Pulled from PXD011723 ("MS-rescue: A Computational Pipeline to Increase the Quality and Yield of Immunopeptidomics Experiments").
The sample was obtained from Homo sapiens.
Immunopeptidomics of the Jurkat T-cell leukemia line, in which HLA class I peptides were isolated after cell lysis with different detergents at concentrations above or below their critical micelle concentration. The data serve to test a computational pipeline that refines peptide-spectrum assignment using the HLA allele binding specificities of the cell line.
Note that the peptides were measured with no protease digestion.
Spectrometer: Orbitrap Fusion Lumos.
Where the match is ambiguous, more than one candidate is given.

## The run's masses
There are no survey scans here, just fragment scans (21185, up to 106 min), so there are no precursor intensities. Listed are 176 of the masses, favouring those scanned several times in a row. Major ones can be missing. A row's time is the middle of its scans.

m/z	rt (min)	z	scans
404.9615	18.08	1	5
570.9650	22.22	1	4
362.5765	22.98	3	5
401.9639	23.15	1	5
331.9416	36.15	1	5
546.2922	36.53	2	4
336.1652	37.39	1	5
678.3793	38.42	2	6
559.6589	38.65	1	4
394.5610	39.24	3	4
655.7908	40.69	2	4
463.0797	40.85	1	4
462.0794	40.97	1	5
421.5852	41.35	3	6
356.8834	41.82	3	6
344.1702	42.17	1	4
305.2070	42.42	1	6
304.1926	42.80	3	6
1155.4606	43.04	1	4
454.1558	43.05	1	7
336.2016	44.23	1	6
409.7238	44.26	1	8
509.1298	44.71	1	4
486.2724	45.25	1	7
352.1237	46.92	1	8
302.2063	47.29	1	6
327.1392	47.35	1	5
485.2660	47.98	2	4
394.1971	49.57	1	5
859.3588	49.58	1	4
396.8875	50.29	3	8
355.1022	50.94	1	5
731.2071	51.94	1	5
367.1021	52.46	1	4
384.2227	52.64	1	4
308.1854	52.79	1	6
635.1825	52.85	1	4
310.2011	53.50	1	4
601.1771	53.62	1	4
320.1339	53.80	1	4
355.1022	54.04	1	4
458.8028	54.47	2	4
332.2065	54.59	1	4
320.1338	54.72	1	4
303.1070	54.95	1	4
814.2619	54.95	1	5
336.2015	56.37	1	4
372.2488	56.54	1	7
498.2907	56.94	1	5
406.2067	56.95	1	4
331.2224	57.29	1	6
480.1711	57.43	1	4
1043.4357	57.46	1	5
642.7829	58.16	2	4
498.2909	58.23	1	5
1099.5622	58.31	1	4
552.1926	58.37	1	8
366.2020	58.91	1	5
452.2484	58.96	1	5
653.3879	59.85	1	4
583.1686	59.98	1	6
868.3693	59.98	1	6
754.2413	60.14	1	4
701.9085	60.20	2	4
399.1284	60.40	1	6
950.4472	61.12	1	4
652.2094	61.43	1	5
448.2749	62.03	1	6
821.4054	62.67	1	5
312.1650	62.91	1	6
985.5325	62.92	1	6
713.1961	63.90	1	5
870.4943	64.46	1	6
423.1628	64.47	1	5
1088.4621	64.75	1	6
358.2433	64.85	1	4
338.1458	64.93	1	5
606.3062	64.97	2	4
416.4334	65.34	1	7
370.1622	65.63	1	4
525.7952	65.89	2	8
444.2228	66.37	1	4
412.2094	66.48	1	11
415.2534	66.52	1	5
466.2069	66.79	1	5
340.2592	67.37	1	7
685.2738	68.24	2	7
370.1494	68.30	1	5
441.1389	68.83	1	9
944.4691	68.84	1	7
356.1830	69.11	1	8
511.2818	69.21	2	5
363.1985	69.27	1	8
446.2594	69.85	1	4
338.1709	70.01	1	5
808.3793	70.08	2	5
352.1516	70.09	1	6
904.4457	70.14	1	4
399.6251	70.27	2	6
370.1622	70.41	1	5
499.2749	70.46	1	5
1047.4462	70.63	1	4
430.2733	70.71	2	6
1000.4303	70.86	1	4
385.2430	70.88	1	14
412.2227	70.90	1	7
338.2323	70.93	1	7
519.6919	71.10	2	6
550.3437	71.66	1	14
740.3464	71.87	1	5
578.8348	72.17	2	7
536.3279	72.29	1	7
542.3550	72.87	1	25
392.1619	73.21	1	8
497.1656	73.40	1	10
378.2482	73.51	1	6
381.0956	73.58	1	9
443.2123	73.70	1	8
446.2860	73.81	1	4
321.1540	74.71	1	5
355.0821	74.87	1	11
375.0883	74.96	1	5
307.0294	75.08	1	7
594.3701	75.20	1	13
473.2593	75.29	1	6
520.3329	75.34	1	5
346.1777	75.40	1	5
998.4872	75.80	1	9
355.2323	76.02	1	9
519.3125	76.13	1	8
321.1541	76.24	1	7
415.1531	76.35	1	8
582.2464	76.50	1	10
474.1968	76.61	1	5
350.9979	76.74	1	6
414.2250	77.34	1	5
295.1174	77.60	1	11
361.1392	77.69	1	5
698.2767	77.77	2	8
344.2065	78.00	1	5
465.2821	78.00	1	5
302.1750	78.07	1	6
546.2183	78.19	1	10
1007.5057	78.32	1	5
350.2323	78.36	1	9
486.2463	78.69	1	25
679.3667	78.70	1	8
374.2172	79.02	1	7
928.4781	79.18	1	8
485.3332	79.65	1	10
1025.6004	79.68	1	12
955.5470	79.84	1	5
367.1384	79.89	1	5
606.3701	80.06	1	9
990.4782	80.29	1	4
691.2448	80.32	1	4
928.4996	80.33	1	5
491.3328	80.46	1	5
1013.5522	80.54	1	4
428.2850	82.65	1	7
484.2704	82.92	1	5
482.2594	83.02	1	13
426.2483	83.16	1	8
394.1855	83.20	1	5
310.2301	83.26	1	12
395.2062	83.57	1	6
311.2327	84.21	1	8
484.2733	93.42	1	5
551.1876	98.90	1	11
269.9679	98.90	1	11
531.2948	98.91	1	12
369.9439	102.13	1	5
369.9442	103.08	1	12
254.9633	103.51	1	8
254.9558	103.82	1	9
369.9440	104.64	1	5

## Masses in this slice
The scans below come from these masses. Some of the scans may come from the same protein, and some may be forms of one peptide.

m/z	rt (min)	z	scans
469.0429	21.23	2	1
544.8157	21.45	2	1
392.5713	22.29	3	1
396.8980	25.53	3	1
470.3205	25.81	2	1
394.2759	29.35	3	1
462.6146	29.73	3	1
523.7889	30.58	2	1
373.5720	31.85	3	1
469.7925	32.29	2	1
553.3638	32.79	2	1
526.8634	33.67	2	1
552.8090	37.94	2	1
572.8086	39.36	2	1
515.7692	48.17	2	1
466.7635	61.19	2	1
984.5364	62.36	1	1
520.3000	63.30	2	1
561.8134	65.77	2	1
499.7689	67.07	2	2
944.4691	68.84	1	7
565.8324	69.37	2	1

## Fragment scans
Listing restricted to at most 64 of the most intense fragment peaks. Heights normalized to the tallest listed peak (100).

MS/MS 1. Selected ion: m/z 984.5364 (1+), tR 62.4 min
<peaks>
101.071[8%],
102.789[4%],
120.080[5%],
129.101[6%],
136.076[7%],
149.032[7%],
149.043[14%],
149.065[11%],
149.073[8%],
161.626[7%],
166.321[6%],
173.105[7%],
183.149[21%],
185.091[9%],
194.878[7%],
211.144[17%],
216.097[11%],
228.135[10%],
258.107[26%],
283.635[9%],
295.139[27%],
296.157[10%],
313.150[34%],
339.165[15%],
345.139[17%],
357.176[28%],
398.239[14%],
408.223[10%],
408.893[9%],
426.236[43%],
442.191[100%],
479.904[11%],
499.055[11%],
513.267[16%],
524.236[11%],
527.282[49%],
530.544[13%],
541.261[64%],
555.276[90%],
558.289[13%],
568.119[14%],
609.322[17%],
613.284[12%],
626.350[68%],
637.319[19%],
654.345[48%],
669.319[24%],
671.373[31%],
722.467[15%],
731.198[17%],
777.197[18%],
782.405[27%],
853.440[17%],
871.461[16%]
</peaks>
Sequence: LPSQEVQAL (probable, 95%)
Peak labels:
imm Q: 101.071
a2: 183.149
b2: 211.144
int. PSQ-H2O: 295.139
int. PSQ: 313.150
int. QEV-H2O: 339.165
int. SQE: 345.139
int. QEV: 357.176
a4: 398.239
b4-H2O: 408.223
b4: 426.236
int. PSQE: 442.191
a5: 527.282
int. PSQEV: 541.261
b5: 555.276
a6: 626.350
b6-NH3: 637.319
b6: 654.345
int. PSQEVQ: 669.319
b7: 782.405
b8: 853.440

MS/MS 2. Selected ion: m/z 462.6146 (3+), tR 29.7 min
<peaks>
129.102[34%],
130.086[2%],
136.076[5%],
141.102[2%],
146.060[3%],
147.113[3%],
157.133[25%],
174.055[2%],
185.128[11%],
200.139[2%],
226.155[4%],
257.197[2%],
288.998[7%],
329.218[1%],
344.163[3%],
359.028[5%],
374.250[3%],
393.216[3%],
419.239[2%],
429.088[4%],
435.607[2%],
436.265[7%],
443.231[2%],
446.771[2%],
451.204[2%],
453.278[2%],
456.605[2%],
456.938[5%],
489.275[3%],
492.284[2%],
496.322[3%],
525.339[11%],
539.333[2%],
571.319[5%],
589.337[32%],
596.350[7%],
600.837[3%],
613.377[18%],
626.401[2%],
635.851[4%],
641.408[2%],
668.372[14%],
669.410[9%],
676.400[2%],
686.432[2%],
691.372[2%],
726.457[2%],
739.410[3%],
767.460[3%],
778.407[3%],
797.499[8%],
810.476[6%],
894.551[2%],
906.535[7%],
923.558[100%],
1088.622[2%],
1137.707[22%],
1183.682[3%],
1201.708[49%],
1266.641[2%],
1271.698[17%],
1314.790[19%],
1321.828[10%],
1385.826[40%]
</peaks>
Sequence: AILRSQKPVM(ox)VK (confident, 99%)
Peak labels:
y1-H2O: 129.102
y1-NH3: 130.086
y1: 147.113
a2: 157.133
b2: 185.128
y3-CH4SO: 329.218
int. PVM(ox): 344.163
y3: 393.216
int. PVM(ox)V: 443.231
int. QKPV: 453.278
prec-NH3+++: 456.938
y4: 492.284
y5-CH4SO: 525.339
y5: 589.337
a6: 641.408
b6: 669.410
b7: 797.499
b8: 894.551
y9: 1088.622
y10-CH4SO: 1137.707
y10: 1201.708
y11: 1314.790
prec: 1385.826

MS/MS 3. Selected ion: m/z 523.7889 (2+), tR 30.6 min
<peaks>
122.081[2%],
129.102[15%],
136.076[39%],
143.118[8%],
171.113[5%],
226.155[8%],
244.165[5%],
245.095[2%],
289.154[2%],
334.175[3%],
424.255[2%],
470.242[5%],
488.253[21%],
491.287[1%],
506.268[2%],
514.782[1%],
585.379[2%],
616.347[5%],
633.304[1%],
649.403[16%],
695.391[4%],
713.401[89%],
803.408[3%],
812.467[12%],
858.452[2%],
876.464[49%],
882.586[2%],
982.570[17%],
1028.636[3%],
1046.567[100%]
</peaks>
Sequence: GLYPKPM(ox)PK (confident, 99%)
Peak labels:
y1-H2O: 129.102
imm Y: 136.076
a2: 143.118
b2: 171.113
y2-H2O: 226.155
y2: 244.165
int. PM(ox): 245.095
b3: 334.175
y4-CH4SO: 424.255
y4-H2O: 470.242
y4: 488.253
prec-H2O++: 514.782
y5: 616.347
y6-CH4SO: 649.403
y6: 713.401
b7: 803.408
y7-CH4SO: 812.467
y7: 876.464
prec: 1046.567

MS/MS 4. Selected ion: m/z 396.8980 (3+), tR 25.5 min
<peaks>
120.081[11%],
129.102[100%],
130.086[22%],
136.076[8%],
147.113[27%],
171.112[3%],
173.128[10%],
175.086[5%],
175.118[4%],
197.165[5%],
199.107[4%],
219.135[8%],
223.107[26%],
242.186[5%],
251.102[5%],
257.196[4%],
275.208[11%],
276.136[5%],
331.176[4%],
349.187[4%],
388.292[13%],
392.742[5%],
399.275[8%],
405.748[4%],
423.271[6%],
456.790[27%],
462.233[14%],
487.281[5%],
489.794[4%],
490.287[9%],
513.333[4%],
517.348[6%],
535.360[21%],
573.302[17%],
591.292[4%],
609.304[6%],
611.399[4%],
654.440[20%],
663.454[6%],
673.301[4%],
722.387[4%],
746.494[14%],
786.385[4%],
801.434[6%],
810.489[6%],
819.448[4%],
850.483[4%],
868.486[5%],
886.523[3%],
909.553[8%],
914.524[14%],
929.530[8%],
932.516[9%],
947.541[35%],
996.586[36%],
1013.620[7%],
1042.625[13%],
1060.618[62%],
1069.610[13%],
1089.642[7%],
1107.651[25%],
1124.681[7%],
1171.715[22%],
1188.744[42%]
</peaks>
Sequence: KSYM(ox)KFLKK (confident, 99%)
Peak labels:
imm F: 120.081
y1-H2O: 129.102
y1-NH3: 130.086
imm Y: 136.076
y1: 147.113
b2-NH3: 199.107
y2-H2O: 257.196
y2: 275.208
y3: 388.292
y6++: 405.748
b4-CH4SO: 462.233
y7++: 487.281
y4-H2O: 517.348
y4: 535.360
y5: 663.454
y6-CH4SO: 746.494
y6: 810.489
b7-CH4SO: 850.483
y7-CH4SO: 909.553
y8-CH4SO: 996.586

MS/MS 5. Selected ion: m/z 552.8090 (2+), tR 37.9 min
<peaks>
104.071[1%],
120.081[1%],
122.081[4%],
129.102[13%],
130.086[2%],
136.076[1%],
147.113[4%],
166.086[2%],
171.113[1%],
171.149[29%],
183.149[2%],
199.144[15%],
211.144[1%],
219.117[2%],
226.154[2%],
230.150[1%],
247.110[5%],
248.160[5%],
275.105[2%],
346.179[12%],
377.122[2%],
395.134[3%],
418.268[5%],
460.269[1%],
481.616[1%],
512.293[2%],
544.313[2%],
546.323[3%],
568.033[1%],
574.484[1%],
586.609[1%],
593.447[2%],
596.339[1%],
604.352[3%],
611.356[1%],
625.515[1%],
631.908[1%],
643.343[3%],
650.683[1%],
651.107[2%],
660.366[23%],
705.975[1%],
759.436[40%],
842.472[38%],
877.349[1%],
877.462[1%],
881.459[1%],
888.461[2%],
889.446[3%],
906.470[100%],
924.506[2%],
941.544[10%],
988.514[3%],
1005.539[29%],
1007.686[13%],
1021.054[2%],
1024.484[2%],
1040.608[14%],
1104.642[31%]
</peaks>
Sequence: VVM(ox)VNQGLTK (confident, 99%)
Peak labels:
y1-H2O: 129.102
y1-NH3: 130.086
y1: 147.113
int. GL: 171.113
a2: 171.149
b2: 199.144
int. VM(ox)-CO: 219.117
y2-H2O: 230.150
int. VM(ox): 247.110
y2: 248.160
b3: 346.179
y4: 418.268
y5: 546.323
y6-NH3: 643.343
y6: 660.366
y7: 759.436
y8-CH4SO: 842.472
y8-H2O: 888.461
y8-NH3: 889.446
y8: 906.470
y9-CH4SO: 941.544
y9-NH3: 988.514
y9: 1005.539

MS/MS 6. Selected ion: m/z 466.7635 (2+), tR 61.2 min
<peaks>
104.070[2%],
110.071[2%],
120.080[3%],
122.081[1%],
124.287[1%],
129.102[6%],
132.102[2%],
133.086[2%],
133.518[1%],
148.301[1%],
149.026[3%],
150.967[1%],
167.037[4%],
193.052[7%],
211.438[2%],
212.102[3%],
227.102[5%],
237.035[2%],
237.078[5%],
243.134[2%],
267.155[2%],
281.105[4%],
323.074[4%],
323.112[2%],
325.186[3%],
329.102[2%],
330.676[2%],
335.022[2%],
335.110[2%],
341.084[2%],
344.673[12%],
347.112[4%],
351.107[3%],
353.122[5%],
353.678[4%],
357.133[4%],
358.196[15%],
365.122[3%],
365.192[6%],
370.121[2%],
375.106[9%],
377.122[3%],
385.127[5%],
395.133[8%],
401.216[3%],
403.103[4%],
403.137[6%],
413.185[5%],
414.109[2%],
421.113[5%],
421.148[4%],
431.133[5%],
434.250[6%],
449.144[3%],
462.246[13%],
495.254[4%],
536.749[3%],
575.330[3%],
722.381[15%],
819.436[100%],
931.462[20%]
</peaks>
Sequence: LPNIHPEL (probable, 90%)
Peak labels:
imm H: 110.071
y1: 132.102
int. PN: 212.102
int. PE: 227.102
y2-H2O: 243.134
b3: 325.186
y3: 358.196
int. NIH: 365.192
b7++: 401.216
int. PNIH: 462.246
y4: 495.254
b5: 575.330
y6: 722.381
y7: 819.436

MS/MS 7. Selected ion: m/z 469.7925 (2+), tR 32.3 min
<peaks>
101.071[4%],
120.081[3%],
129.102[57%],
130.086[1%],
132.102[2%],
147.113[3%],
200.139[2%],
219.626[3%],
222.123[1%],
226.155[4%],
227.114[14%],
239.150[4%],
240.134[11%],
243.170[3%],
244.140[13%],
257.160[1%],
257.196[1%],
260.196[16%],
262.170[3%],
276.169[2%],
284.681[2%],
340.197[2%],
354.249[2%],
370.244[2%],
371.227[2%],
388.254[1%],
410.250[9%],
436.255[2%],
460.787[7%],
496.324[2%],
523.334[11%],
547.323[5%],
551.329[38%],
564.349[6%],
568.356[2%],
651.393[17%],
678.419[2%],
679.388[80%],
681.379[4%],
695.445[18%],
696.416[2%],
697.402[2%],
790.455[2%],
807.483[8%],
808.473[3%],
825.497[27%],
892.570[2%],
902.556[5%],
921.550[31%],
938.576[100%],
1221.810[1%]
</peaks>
Sequence: SRPPLQKL (confident, 99%)
Peak labels:
imm Q: 101.071
y1: 132.102
b4++: 219.626
b2-NH3: 227.114
y2-NH3: 243.170
b2: 244.140
y2: 260.196
b5++: 276.169
b6++: 340.197
y3-H2O: 370.244
y3-NH3: 371.227
y3: 388.254
int. PPLQ: 436.255
prec-H2O++: 460.787
a5: 523.334
b5: 551.329
int. PPLQK: 564.349
a6: 651.393
y6-NH3: 678.419
b6: 679.388
y6: 695.445
b7-NH3: 790.455
b7: 807.483
prec: 938.576

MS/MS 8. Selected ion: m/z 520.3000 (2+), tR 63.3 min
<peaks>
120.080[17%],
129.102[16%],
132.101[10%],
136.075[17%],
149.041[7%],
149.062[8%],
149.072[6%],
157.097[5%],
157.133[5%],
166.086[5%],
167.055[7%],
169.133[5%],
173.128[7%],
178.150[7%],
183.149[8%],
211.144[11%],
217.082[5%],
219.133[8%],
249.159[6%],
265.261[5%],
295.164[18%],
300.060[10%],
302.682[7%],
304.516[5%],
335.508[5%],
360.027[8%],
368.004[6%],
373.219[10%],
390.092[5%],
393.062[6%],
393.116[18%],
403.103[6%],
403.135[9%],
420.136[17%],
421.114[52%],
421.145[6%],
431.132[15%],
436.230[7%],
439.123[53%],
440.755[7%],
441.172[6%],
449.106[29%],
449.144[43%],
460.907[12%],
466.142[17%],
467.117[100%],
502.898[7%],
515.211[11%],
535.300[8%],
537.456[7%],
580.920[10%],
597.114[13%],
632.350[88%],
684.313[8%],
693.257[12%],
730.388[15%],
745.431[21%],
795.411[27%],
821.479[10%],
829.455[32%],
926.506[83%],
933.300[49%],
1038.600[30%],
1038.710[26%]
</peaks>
Sequence: LPVGQHIYL (confident, 99%)
Peak labels:
y1: 132.101
imm Y: 136.075
a2: 183.149
b2: 211.144
y2: 295.164
b7++: 373.219
int. GQHI: 436.230
b6: 632.350
y6: 730.388
b7: 745.431
y7: 829.455
y8: 926.506

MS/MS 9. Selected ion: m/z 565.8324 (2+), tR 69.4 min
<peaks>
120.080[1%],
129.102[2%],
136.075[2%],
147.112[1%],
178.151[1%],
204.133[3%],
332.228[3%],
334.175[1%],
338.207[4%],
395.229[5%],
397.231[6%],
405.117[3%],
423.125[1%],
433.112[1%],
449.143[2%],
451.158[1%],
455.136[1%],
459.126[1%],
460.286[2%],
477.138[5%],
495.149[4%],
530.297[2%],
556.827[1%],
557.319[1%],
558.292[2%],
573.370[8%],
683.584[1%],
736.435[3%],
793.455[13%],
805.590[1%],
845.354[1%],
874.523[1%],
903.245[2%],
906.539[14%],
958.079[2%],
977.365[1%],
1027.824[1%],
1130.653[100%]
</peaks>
Sequence: (pyro)-QLLGYLQKGK (confident, 99%)
Peak labels:
y1-H2O: 129.102
imm Y: 136.075
y1: 147.112
y2: 204.133
y3: 332.228
int. LGY: 334.175
b3: 338.207
b4: 395.229
y7++: 397.231
y4: 460.286
a5: 530.297
prec-H2O++: 556.827
prec-NH3++: 557.319
b5: 558.292
y5: 573.370
y6: 736.435
y7: 793.455
y8: 906.539
prec: 1130.653

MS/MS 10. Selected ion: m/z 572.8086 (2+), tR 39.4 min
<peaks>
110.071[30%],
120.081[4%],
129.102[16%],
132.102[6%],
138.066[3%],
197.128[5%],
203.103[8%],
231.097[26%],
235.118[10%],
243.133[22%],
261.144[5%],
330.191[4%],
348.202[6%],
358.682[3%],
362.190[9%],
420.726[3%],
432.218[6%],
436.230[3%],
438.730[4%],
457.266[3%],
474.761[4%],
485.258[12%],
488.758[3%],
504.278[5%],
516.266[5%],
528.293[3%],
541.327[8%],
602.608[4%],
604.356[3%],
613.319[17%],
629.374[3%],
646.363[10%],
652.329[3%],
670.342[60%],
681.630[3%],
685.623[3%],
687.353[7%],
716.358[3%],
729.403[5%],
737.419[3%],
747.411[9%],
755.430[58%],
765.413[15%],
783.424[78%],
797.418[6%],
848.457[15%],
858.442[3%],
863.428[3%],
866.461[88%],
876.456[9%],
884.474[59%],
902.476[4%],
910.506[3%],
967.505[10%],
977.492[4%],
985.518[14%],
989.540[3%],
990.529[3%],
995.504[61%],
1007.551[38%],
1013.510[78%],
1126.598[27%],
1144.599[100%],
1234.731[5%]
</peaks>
Sequence: HPIHQGITEL (confident, 99%)
Peak labels:
imm H: 110.071
y1: 132.102
int. TE-CO: 203.103
int. TE: 231.097
b2: 235.118
y2-H2O: 243.133
y2: 261.144
b3-H2O: 330.191
b3: 348.202
y3: 362.190
int. IHQG: 436.230
y4-H2O: 457.266
b4: 485.258
y9++: 504.278
b5: 613.319
int. PIHQGI: 646.363
b6-H2O: 652.329
b6: 670.342
a7: 755.430
b7-H2O: 765.413
b7: 783.424
y7: 797.418
b8-H2O: 866.461
b8: 884.474
y8: 910.506
a9: 985.518
y9-H2O: 989.540
y9-NH3: 990.529
b9-H2O: 995.504
y9: 1007.551
b9: 1013.510

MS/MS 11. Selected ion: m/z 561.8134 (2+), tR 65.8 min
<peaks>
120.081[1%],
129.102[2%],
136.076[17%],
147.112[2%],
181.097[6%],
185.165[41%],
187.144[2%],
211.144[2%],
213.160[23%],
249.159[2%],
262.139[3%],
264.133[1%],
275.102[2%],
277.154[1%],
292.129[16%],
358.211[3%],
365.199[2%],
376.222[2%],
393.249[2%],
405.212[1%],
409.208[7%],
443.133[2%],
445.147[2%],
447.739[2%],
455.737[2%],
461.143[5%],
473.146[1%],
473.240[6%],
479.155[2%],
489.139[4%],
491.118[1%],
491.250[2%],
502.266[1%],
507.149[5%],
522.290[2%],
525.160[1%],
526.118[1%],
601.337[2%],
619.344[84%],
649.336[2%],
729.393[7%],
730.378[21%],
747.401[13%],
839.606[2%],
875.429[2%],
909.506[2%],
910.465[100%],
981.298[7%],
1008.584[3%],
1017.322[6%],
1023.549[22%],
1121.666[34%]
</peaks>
Sequence: VLYQPLFDK (confident, 99%)
Peak labels:
imm F: 120.081
y1-H2O: 129.102
imm Y: 136.076
y1: 147.112
a2: 185.165
int. PL: 211.144
b2: 213.160
int. LY-CO: 249.159
y2: 262.139
int. YQ-CO: 264.133
int. LY: 277.154
int. YQ: 292.129
b3-H2O: 358.211
y6-H2O++: 365.199
b3: 376.222
int. LYQ: 405.212
y3: 409.208
y7++: 455.737
int. PLFD: 473.240
int. LYQP: 502.266
y4: 522.290
b5: 601.337
y5: 619.344
y6-H2O: 729.393
y6-NH3: 730.378
y6: 747.401
y7: 910.465
y8: 1023.549

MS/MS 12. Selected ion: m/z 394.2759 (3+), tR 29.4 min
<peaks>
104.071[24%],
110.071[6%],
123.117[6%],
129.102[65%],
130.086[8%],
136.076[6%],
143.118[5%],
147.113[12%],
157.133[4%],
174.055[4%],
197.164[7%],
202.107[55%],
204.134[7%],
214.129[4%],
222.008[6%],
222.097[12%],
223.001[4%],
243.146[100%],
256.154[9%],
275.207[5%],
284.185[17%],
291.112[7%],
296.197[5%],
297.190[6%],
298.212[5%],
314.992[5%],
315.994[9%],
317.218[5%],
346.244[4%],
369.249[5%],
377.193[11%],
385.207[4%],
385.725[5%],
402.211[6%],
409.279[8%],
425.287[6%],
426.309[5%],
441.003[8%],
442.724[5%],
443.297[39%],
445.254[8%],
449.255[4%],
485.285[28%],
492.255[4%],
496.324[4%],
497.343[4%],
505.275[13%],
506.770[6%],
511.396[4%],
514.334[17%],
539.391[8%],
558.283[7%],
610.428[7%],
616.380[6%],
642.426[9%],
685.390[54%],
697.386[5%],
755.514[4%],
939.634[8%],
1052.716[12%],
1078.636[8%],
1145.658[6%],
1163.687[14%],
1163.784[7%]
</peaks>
Sequence: KLALLKAPAKK (confident, 99%)
Peak labels:
y1-H2O: 129.102
y1-NH3: 130.086
y1: 147.113
y2: 275.207
b3-NH3: 296.197
y3: 346.244
b4-NH3: 409.279
y4-H2O: 425.287
b4: 426.309
y4: 443.297
a5: 511.396
y5: 514.334
b5: 539.391
y6: 642.426
y7: 755.514
y9: 939.634
y10: 1052.716

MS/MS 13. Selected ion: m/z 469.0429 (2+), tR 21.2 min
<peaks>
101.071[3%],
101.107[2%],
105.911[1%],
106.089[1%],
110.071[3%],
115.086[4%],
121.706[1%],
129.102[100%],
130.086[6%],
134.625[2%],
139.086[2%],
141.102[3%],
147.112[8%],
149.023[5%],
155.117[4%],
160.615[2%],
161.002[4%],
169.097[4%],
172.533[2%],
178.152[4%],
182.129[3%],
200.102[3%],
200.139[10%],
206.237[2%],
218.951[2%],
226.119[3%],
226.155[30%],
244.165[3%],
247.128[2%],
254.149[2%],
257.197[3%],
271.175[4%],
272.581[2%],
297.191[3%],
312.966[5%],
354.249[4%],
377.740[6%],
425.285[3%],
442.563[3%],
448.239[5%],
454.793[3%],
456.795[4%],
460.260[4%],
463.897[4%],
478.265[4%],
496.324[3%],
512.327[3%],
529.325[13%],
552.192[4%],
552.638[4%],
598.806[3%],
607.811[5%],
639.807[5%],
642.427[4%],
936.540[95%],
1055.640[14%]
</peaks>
Sequence: no reliable match

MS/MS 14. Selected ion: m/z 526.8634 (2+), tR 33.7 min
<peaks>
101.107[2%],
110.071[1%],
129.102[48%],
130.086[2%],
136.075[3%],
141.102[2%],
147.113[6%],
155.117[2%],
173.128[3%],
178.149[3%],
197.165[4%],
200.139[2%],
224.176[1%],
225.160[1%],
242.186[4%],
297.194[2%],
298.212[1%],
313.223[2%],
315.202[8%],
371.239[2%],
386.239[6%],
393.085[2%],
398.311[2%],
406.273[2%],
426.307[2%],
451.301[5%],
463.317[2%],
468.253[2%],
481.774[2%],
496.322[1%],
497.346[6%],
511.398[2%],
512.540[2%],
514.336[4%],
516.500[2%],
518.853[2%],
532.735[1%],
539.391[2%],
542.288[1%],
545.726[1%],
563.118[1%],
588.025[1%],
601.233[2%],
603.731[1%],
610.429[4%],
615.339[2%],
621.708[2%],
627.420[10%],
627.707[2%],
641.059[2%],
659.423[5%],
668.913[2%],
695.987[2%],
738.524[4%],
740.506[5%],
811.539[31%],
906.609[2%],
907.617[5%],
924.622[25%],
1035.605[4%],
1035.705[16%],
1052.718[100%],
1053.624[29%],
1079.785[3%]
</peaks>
Against scan 12, this peptide measures about 128.09 Da lighter. The peaks in common include that scan's b4, b5 and y1. Moved by the same mass: scan 12's y4 to 315.202 (y3 here), y5 to 386.239 (y4 here), y6 to 514.336 (y5 here), y7 to 627.420 (y6 here), y9 to 811.539 (y8 here).
Sequence: KLALLKAPAK (confident, 99%)
Peak labels:
a1: 101.107
y1-H2O: 129.102
y1-NH3: 130.086
y1: 147.113
y2-H2O: 200.139
b2-H2O: 224.176
b2-NH3: 225.160
b2: 242.186
y3-H2O: 297.194
int. LAL: 298.212
b3: 313.223
y3: 315.202
y4: 386.239
a4: 398.311
y8++: 406.273
b4: 426.307
a5: 511.398
y5: 514.336
b5: 539.391
y6: 627.420
b7: 738.524
y7: 740.506
y8: 811.539
b9: 906.609
y9: 924.622
prec: 1052.718

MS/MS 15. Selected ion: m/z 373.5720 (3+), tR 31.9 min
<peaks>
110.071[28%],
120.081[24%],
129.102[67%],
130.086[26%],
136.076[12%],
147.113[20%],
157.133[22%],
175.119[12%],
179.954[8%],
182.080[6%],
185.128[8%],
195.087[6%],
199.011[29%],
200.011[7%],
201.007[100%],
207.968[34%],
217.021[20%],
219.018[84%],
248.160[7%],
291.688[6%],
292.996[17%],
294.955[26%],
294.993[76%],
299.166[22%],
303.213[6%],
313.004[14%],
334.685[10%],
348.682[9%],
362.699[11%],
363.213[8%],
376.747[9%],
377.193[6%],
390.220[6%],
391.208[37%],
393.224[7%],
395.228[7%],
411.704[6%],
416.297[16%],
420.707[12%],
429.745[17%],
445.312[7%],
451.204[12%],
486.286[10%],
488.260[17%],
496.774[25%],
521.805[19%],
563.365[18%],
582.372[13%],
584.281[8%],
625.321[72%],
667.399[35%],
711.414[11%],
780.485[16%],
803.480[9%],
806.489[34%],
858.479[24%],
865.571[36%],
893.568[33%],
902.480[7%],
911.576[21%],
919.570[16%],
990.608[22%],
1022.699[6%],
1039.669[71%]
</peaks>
Sequence: KALDKFLKR (probable, 90%)
Peak labels:
imm F: 120.081
y1: 175.119
y2: 303.213
y3: 416.297
y4: 563.365
y6: 806.489
y7: 919.570
y8: 990.608
Probable second peptide in the scan: RAYPHVFTK, 3+, precursor 373.54. Ions: y1 147.113, y2 248.160, b3 391.208, y3 395.228, b4 488.260, b5 625.321

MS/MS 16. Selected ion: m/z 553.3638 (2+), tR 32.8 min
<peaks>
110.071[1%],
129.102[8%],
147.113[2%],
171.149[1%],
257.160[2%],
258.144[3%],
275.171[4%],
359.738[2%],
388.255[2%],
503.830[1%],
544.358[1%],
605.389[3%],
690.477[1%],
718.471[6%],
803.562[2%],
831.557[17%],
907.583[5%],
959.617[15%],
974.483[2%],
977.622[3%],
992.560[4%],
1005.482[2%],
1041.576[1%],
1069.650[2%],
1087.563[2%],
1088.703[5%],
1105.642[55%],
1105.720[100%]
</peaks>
Sequence: VVLRHIIQK (confident, 99%)
Peak labels:
imm H: 110.071
y1-H2O: 129.102
y1: 147.113
a2: 171.149
y2-H2O: 257.160
y2-NH3: 258.144
y2: 275.171
b6++: 359.738
y3: 388.255
y8++: 503.830
prec-H2O++: 544.358
b5: 605.389
a6: 690.477
b6: 718.471
a7: 803.562
b7: 831.557
y7: 907.583
b8: 959.617
prec: 1105.720

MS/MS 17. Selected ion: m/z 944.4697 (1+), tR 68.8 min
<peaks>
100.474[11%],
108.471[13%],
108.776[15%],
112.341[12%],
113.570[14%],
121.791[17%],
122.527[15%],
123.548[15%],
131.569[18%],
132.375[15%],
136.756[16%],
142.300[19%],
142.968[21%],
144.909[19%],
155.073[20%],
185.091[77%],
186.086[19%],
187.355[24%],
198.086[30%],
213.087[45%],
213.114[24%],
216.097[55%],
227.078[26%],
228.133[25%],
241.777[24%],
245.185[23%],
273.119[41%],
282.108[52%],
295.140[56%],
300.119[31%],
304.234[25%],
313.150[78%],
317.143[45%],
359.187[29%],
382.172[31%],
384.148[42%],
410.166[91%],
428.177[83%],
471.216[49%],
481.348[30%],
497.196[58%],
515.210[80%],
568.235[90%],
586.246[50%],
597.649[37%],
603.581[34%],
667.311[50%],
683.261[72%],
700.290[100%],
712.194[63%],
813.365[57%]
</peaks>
Sequence: DPSQSANLL (confident, 99%)
Peak labels:
a2: 185.091
int. AN: 186.086
int. SQ-H2O: 198.086
b2: 213.087
int. SQ: 216.097
int. NL: 228.133
y2: 245.185
int. SAN: 273.119
int. PSQ-H2O: 295.140
b3: 300.119
int. PSQ: 313.150
b4-H2O: 410.166
b4: 428.177
int. PSQSA: 471.216
b5-H2O: 497.196
b5: 515.210
b6-H2O: 568.235
b6: 586.246
b7-NH3: 683.261
b7: 700.290
b8: 813.365

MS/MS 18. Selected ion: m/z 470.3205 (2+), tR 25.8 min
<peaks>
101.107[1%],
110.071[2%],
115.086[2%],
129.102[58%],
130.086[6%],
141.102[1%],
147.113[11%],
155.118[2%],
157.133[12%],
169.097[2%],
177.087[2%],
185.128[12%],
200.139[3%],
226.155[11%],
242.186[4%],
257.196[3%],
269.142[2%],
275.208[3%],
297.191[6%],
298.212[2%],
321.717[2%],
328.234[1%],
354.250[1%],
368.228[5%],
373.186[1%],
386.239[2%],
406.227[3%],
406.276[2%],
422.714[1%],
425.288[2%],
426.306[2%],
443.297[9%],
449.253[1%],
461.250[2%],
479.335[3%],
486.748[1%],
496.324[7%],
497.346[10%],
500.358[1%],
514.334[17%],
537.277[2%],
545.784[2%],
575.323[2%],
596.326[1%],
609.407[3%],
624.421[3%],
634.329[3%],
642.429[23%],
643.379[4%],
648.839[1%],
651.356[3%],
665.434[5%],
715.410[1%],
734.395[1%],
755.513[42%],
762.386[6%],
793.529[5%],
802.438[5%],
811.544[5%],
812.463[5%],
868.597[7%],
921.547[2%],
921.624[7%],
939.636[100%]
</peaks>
Compared with scan 12, the neutral mass is about 241.18 Da lighter. The peaks in common include that scan's y1, y2, y4, y5, y6 and y7. Moved by the same mass: that scan's b4 to 185.128 (b2 here), b5 to 298.212 (b3 here).
Sequence: ALLKAPAKK (confident, 99%)
Peak labels:
imm K: 101.107
y1-H2O: 129.102
y1-NH3: 130.086
y1: 147.113
a2: 157.133
b2: 185.128
y2-H2O: 257.196
y2: 275.208
int. KAP: 297.191
b3: 298.212
y6++: 321.717
y3-H2O: 328.234
int. KAPA: 368.228
y4-H2O: 425.288
b4: 426.306
y4: 443.297
b5-H2O: 479.335
b5: 497.346
y5: 514.334
y6: 642.429
b7: 665.434
y7: 755.513
b8: 793.529
y8: 868.597
prec: 939.636

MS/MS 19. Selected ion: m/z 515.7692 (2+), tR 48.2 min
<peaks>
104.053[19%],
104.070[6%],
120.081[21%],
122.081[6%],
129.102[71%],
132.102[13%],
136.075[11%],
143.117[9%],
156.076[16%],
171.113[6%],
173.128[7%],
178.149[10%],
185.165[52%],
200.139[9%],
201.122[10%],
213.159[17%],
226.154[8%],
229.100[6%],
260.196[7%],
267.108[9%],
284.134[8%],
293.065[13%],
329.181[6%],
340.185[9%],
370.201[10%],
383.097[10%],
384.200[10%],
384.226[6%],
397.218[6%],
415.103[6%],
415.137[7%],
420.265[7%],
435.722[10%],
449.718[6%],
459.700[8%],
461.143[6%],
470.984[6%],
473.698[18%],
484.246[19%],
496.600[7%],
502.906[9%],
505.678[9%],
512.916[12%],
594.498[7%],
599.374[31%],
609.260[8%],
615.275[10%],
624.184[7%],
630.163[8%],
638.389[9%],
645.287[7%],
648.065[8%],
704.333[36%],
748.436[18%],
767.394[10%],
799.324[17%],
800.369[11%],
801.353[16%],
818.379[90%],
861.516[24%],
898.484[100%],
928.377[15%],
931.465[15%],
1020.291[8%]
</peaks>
Sequence: VLNGYSLQH (confident, 99%)
Peak labels:
imm Y: 136.075
y1: 156.076
a2: 185.165
b2: 213.159
y2-NH3: 267.108
y2: 284.134
int. SLQ: 329.181
b4: 384.226
y3: 397.218
y4: 484.246
y6: 704.333
y7-H2O: 800.369
y7-NH3: 801.353
y7: 818.379
y8: 931.465

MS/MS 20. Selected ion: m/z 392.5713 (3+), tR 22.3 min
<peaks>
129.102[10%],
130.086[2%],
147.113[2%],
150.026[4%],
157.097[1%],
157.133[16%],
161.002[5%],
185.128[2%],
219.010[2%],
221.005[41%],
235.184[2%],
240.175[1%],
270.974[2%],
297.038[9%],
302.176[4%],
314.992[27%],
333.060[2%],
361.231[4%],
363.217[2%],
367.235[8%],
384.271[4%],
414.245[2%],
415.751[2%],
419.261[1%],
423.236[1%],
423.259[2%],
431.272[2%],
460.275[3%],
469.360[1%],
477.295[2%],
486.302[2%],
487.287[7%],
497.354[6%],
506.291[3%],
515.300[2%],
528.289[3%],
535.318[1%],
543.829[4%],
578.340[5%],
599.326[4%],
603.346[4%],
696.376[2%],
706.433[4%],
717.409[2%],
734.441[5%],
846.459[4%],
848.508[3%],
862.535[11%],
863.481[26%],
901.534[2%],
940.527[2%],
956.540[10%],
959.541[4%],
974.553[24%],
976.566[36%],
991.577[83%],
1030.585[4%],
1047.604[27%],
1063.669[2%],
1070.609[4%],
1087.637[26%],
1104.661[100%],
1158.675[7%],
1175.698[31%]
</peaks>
Sequence: ALERKFRQK (confident, 99%)
Peak labels:
y1-H2O: 129.102
y1-NH3: 130.086
y1: 147.113
a2: 157.133
b2: 185.128
y3-NH3: 414.245
y6-NH3++: 423.259
y3: 431.272
y7-H2O++: 487.287
b8-H2O++: 506.291
b8++: 515.300
y8-H2O++: 543.829
y4: 578.340
y5: 706.433
y6: 862.535
b7: 901.534
y7-NH3: 974.553
y7: 991.577
y8-NH3: 1087.637
y8: 1104.661
prec: 1175.698

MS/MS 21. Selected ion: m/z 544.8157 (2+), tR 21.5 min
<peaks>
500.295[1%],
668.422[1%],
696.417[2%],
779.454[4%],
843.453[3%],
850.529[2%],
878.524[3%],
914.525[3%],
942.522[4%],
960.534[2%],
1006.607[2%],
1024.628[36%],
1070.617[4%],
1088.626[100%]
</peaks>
Sequence: RSQKPVM(ox)VK (probable, 90%)
Peak labels:
b4: 500.295
a6: 668.422
b6: 696.417
b7-CH4SO: 779.454
b7: 843.453
b8-CH4SO: 878.524
y8-H2O: 914.525
b8: 942.522
prec: 1088.626

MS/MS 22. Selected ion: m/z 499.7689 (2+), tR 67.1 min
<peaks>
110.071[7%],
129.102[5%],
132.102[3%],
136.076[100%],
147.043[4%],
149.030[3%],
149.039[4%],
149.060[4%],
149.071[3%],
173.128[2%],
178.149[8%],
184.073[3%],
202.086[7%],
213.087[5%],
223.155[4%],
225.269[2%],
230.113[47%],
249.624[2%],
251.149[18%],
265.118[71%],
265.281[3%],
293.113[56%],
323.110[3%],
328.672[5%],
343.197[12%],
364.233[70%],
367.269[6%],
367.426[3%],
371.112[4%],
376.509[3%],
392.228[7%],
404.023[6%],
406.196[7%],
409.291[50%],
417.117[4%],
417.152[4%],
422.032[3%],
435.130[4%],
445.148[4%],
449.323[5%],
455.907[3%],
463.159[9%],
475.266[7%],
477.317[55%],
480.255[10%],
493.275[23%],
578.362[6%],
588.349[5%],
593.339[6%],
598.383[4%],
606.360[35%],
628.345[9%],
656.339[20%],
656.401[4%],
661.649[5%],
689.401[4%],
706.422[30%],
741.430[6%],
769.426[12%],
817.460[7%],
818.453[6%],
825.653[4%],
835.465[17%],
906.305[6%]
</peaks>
Sequence: YEILHLPN (confident, 99%)
Peak labels:
imm H: 110.071
imm Y: 136.076
y2-NH3: 213.087
int. LH-CO: 223.155
y2: 230.113
int. LH: 251.149
a2: 265.118
b2: 293.113
b5++: 328.672
y3: 343.197
int. ILH: 364.233
b3: 406.196
int. ILHL: 477.317
y4: 480.255
int. EILH: 493.275
y5: 593.339
a5: 628.345
b5: 656.339
y6-NH3: 689.401
y6: 706.422
a6: 741.430
b6: 769.426
y7-H2O: 817.460
y7: 835.465

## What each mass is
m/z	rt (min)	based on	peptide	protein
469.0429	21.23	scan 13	unlabelled	-
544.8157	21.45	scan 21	RSQKPVM(ox)VK	RPL28
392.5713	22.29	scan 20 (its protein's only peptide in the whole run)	ALERKFRQK	MSX2 (or a close relative) (rests on one peptide)
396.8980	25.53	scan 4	KSYM(ox)KFLKK	PCM1
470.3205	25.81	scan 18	ALLKAPAKK	C19orf53
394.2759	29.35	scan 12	KLALLKAPAKK	C19orf53
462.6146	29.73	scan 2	AILRSQKPVM(ox)VK	RPL28
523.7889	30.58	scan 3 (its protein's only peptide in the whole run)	GLYPKPM(ox)PK	DTWD2 (rests on one peptide)
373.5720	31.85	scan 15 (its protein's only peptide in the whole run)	KALDKFLKR	SNX30 (rests on one peptide)
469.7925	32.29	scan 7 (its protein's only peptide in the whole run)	SRPPLQKL	ERICH5 (rests on one peptide)
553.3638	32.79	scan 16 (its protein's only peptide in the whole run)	VVLRHIIQK	GSTCD (rests on one peptide)
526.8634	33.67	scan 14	KLALLKAPAK	C19orf53
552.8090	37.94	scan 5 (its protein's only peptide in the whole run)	VVM(ox)VNQGLTK	CCNB1 (rests on one peptide)
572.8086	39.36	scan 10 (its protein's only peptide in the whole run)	HPIHQGITEL	DSN1 (rests on one peptide)
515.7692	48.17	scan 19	VLNGYSLQH	CHD4
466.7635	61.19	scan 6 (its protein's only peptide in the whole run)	LPNIHPEL	MACROH2A1 (rests on one peptide)
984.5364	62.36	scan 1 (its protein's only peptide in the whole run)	LPSQEVQAL	CCS (rests on one peptide)
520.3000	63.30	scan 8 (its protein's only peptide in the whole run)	LPVGQHIYL	CYB5R3 (rests on one peptide)
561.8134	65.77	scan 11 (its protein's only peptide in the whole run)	VLYQPLFDK	NAP1L1 (rests on one peptide)
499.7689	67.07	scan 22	YEILHLPN	spa of Staphylococcus aureus, a contaminant
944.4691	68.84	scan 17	DPSQSANLL	spa of Staphylococcus aureus, a contaminant
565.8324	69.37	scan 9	(pyro)-QLLGYLQKGK	URB2

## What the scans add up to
- Scans 2 and 21: 2 peptides of Large ribosomal subunit protein eL28 (RPL28, P46779). These scans cover residues 116-127 of its 137 residues.
- Scans 12, 14 and 18: 3 peptides of Leydig cell tumor 10 kDa protein homolog (C19orf53, Q9UNZ5). These scans cover residues 76-86 of its 99 residues.
- Scans 17 and 22: 2 peptides of Immunoglobulin G-binding protein A (spa, P38507, Staphylococcus aureus), a common contaminant. These scans cover residues 190-198 and 225-232 of its 508 residues.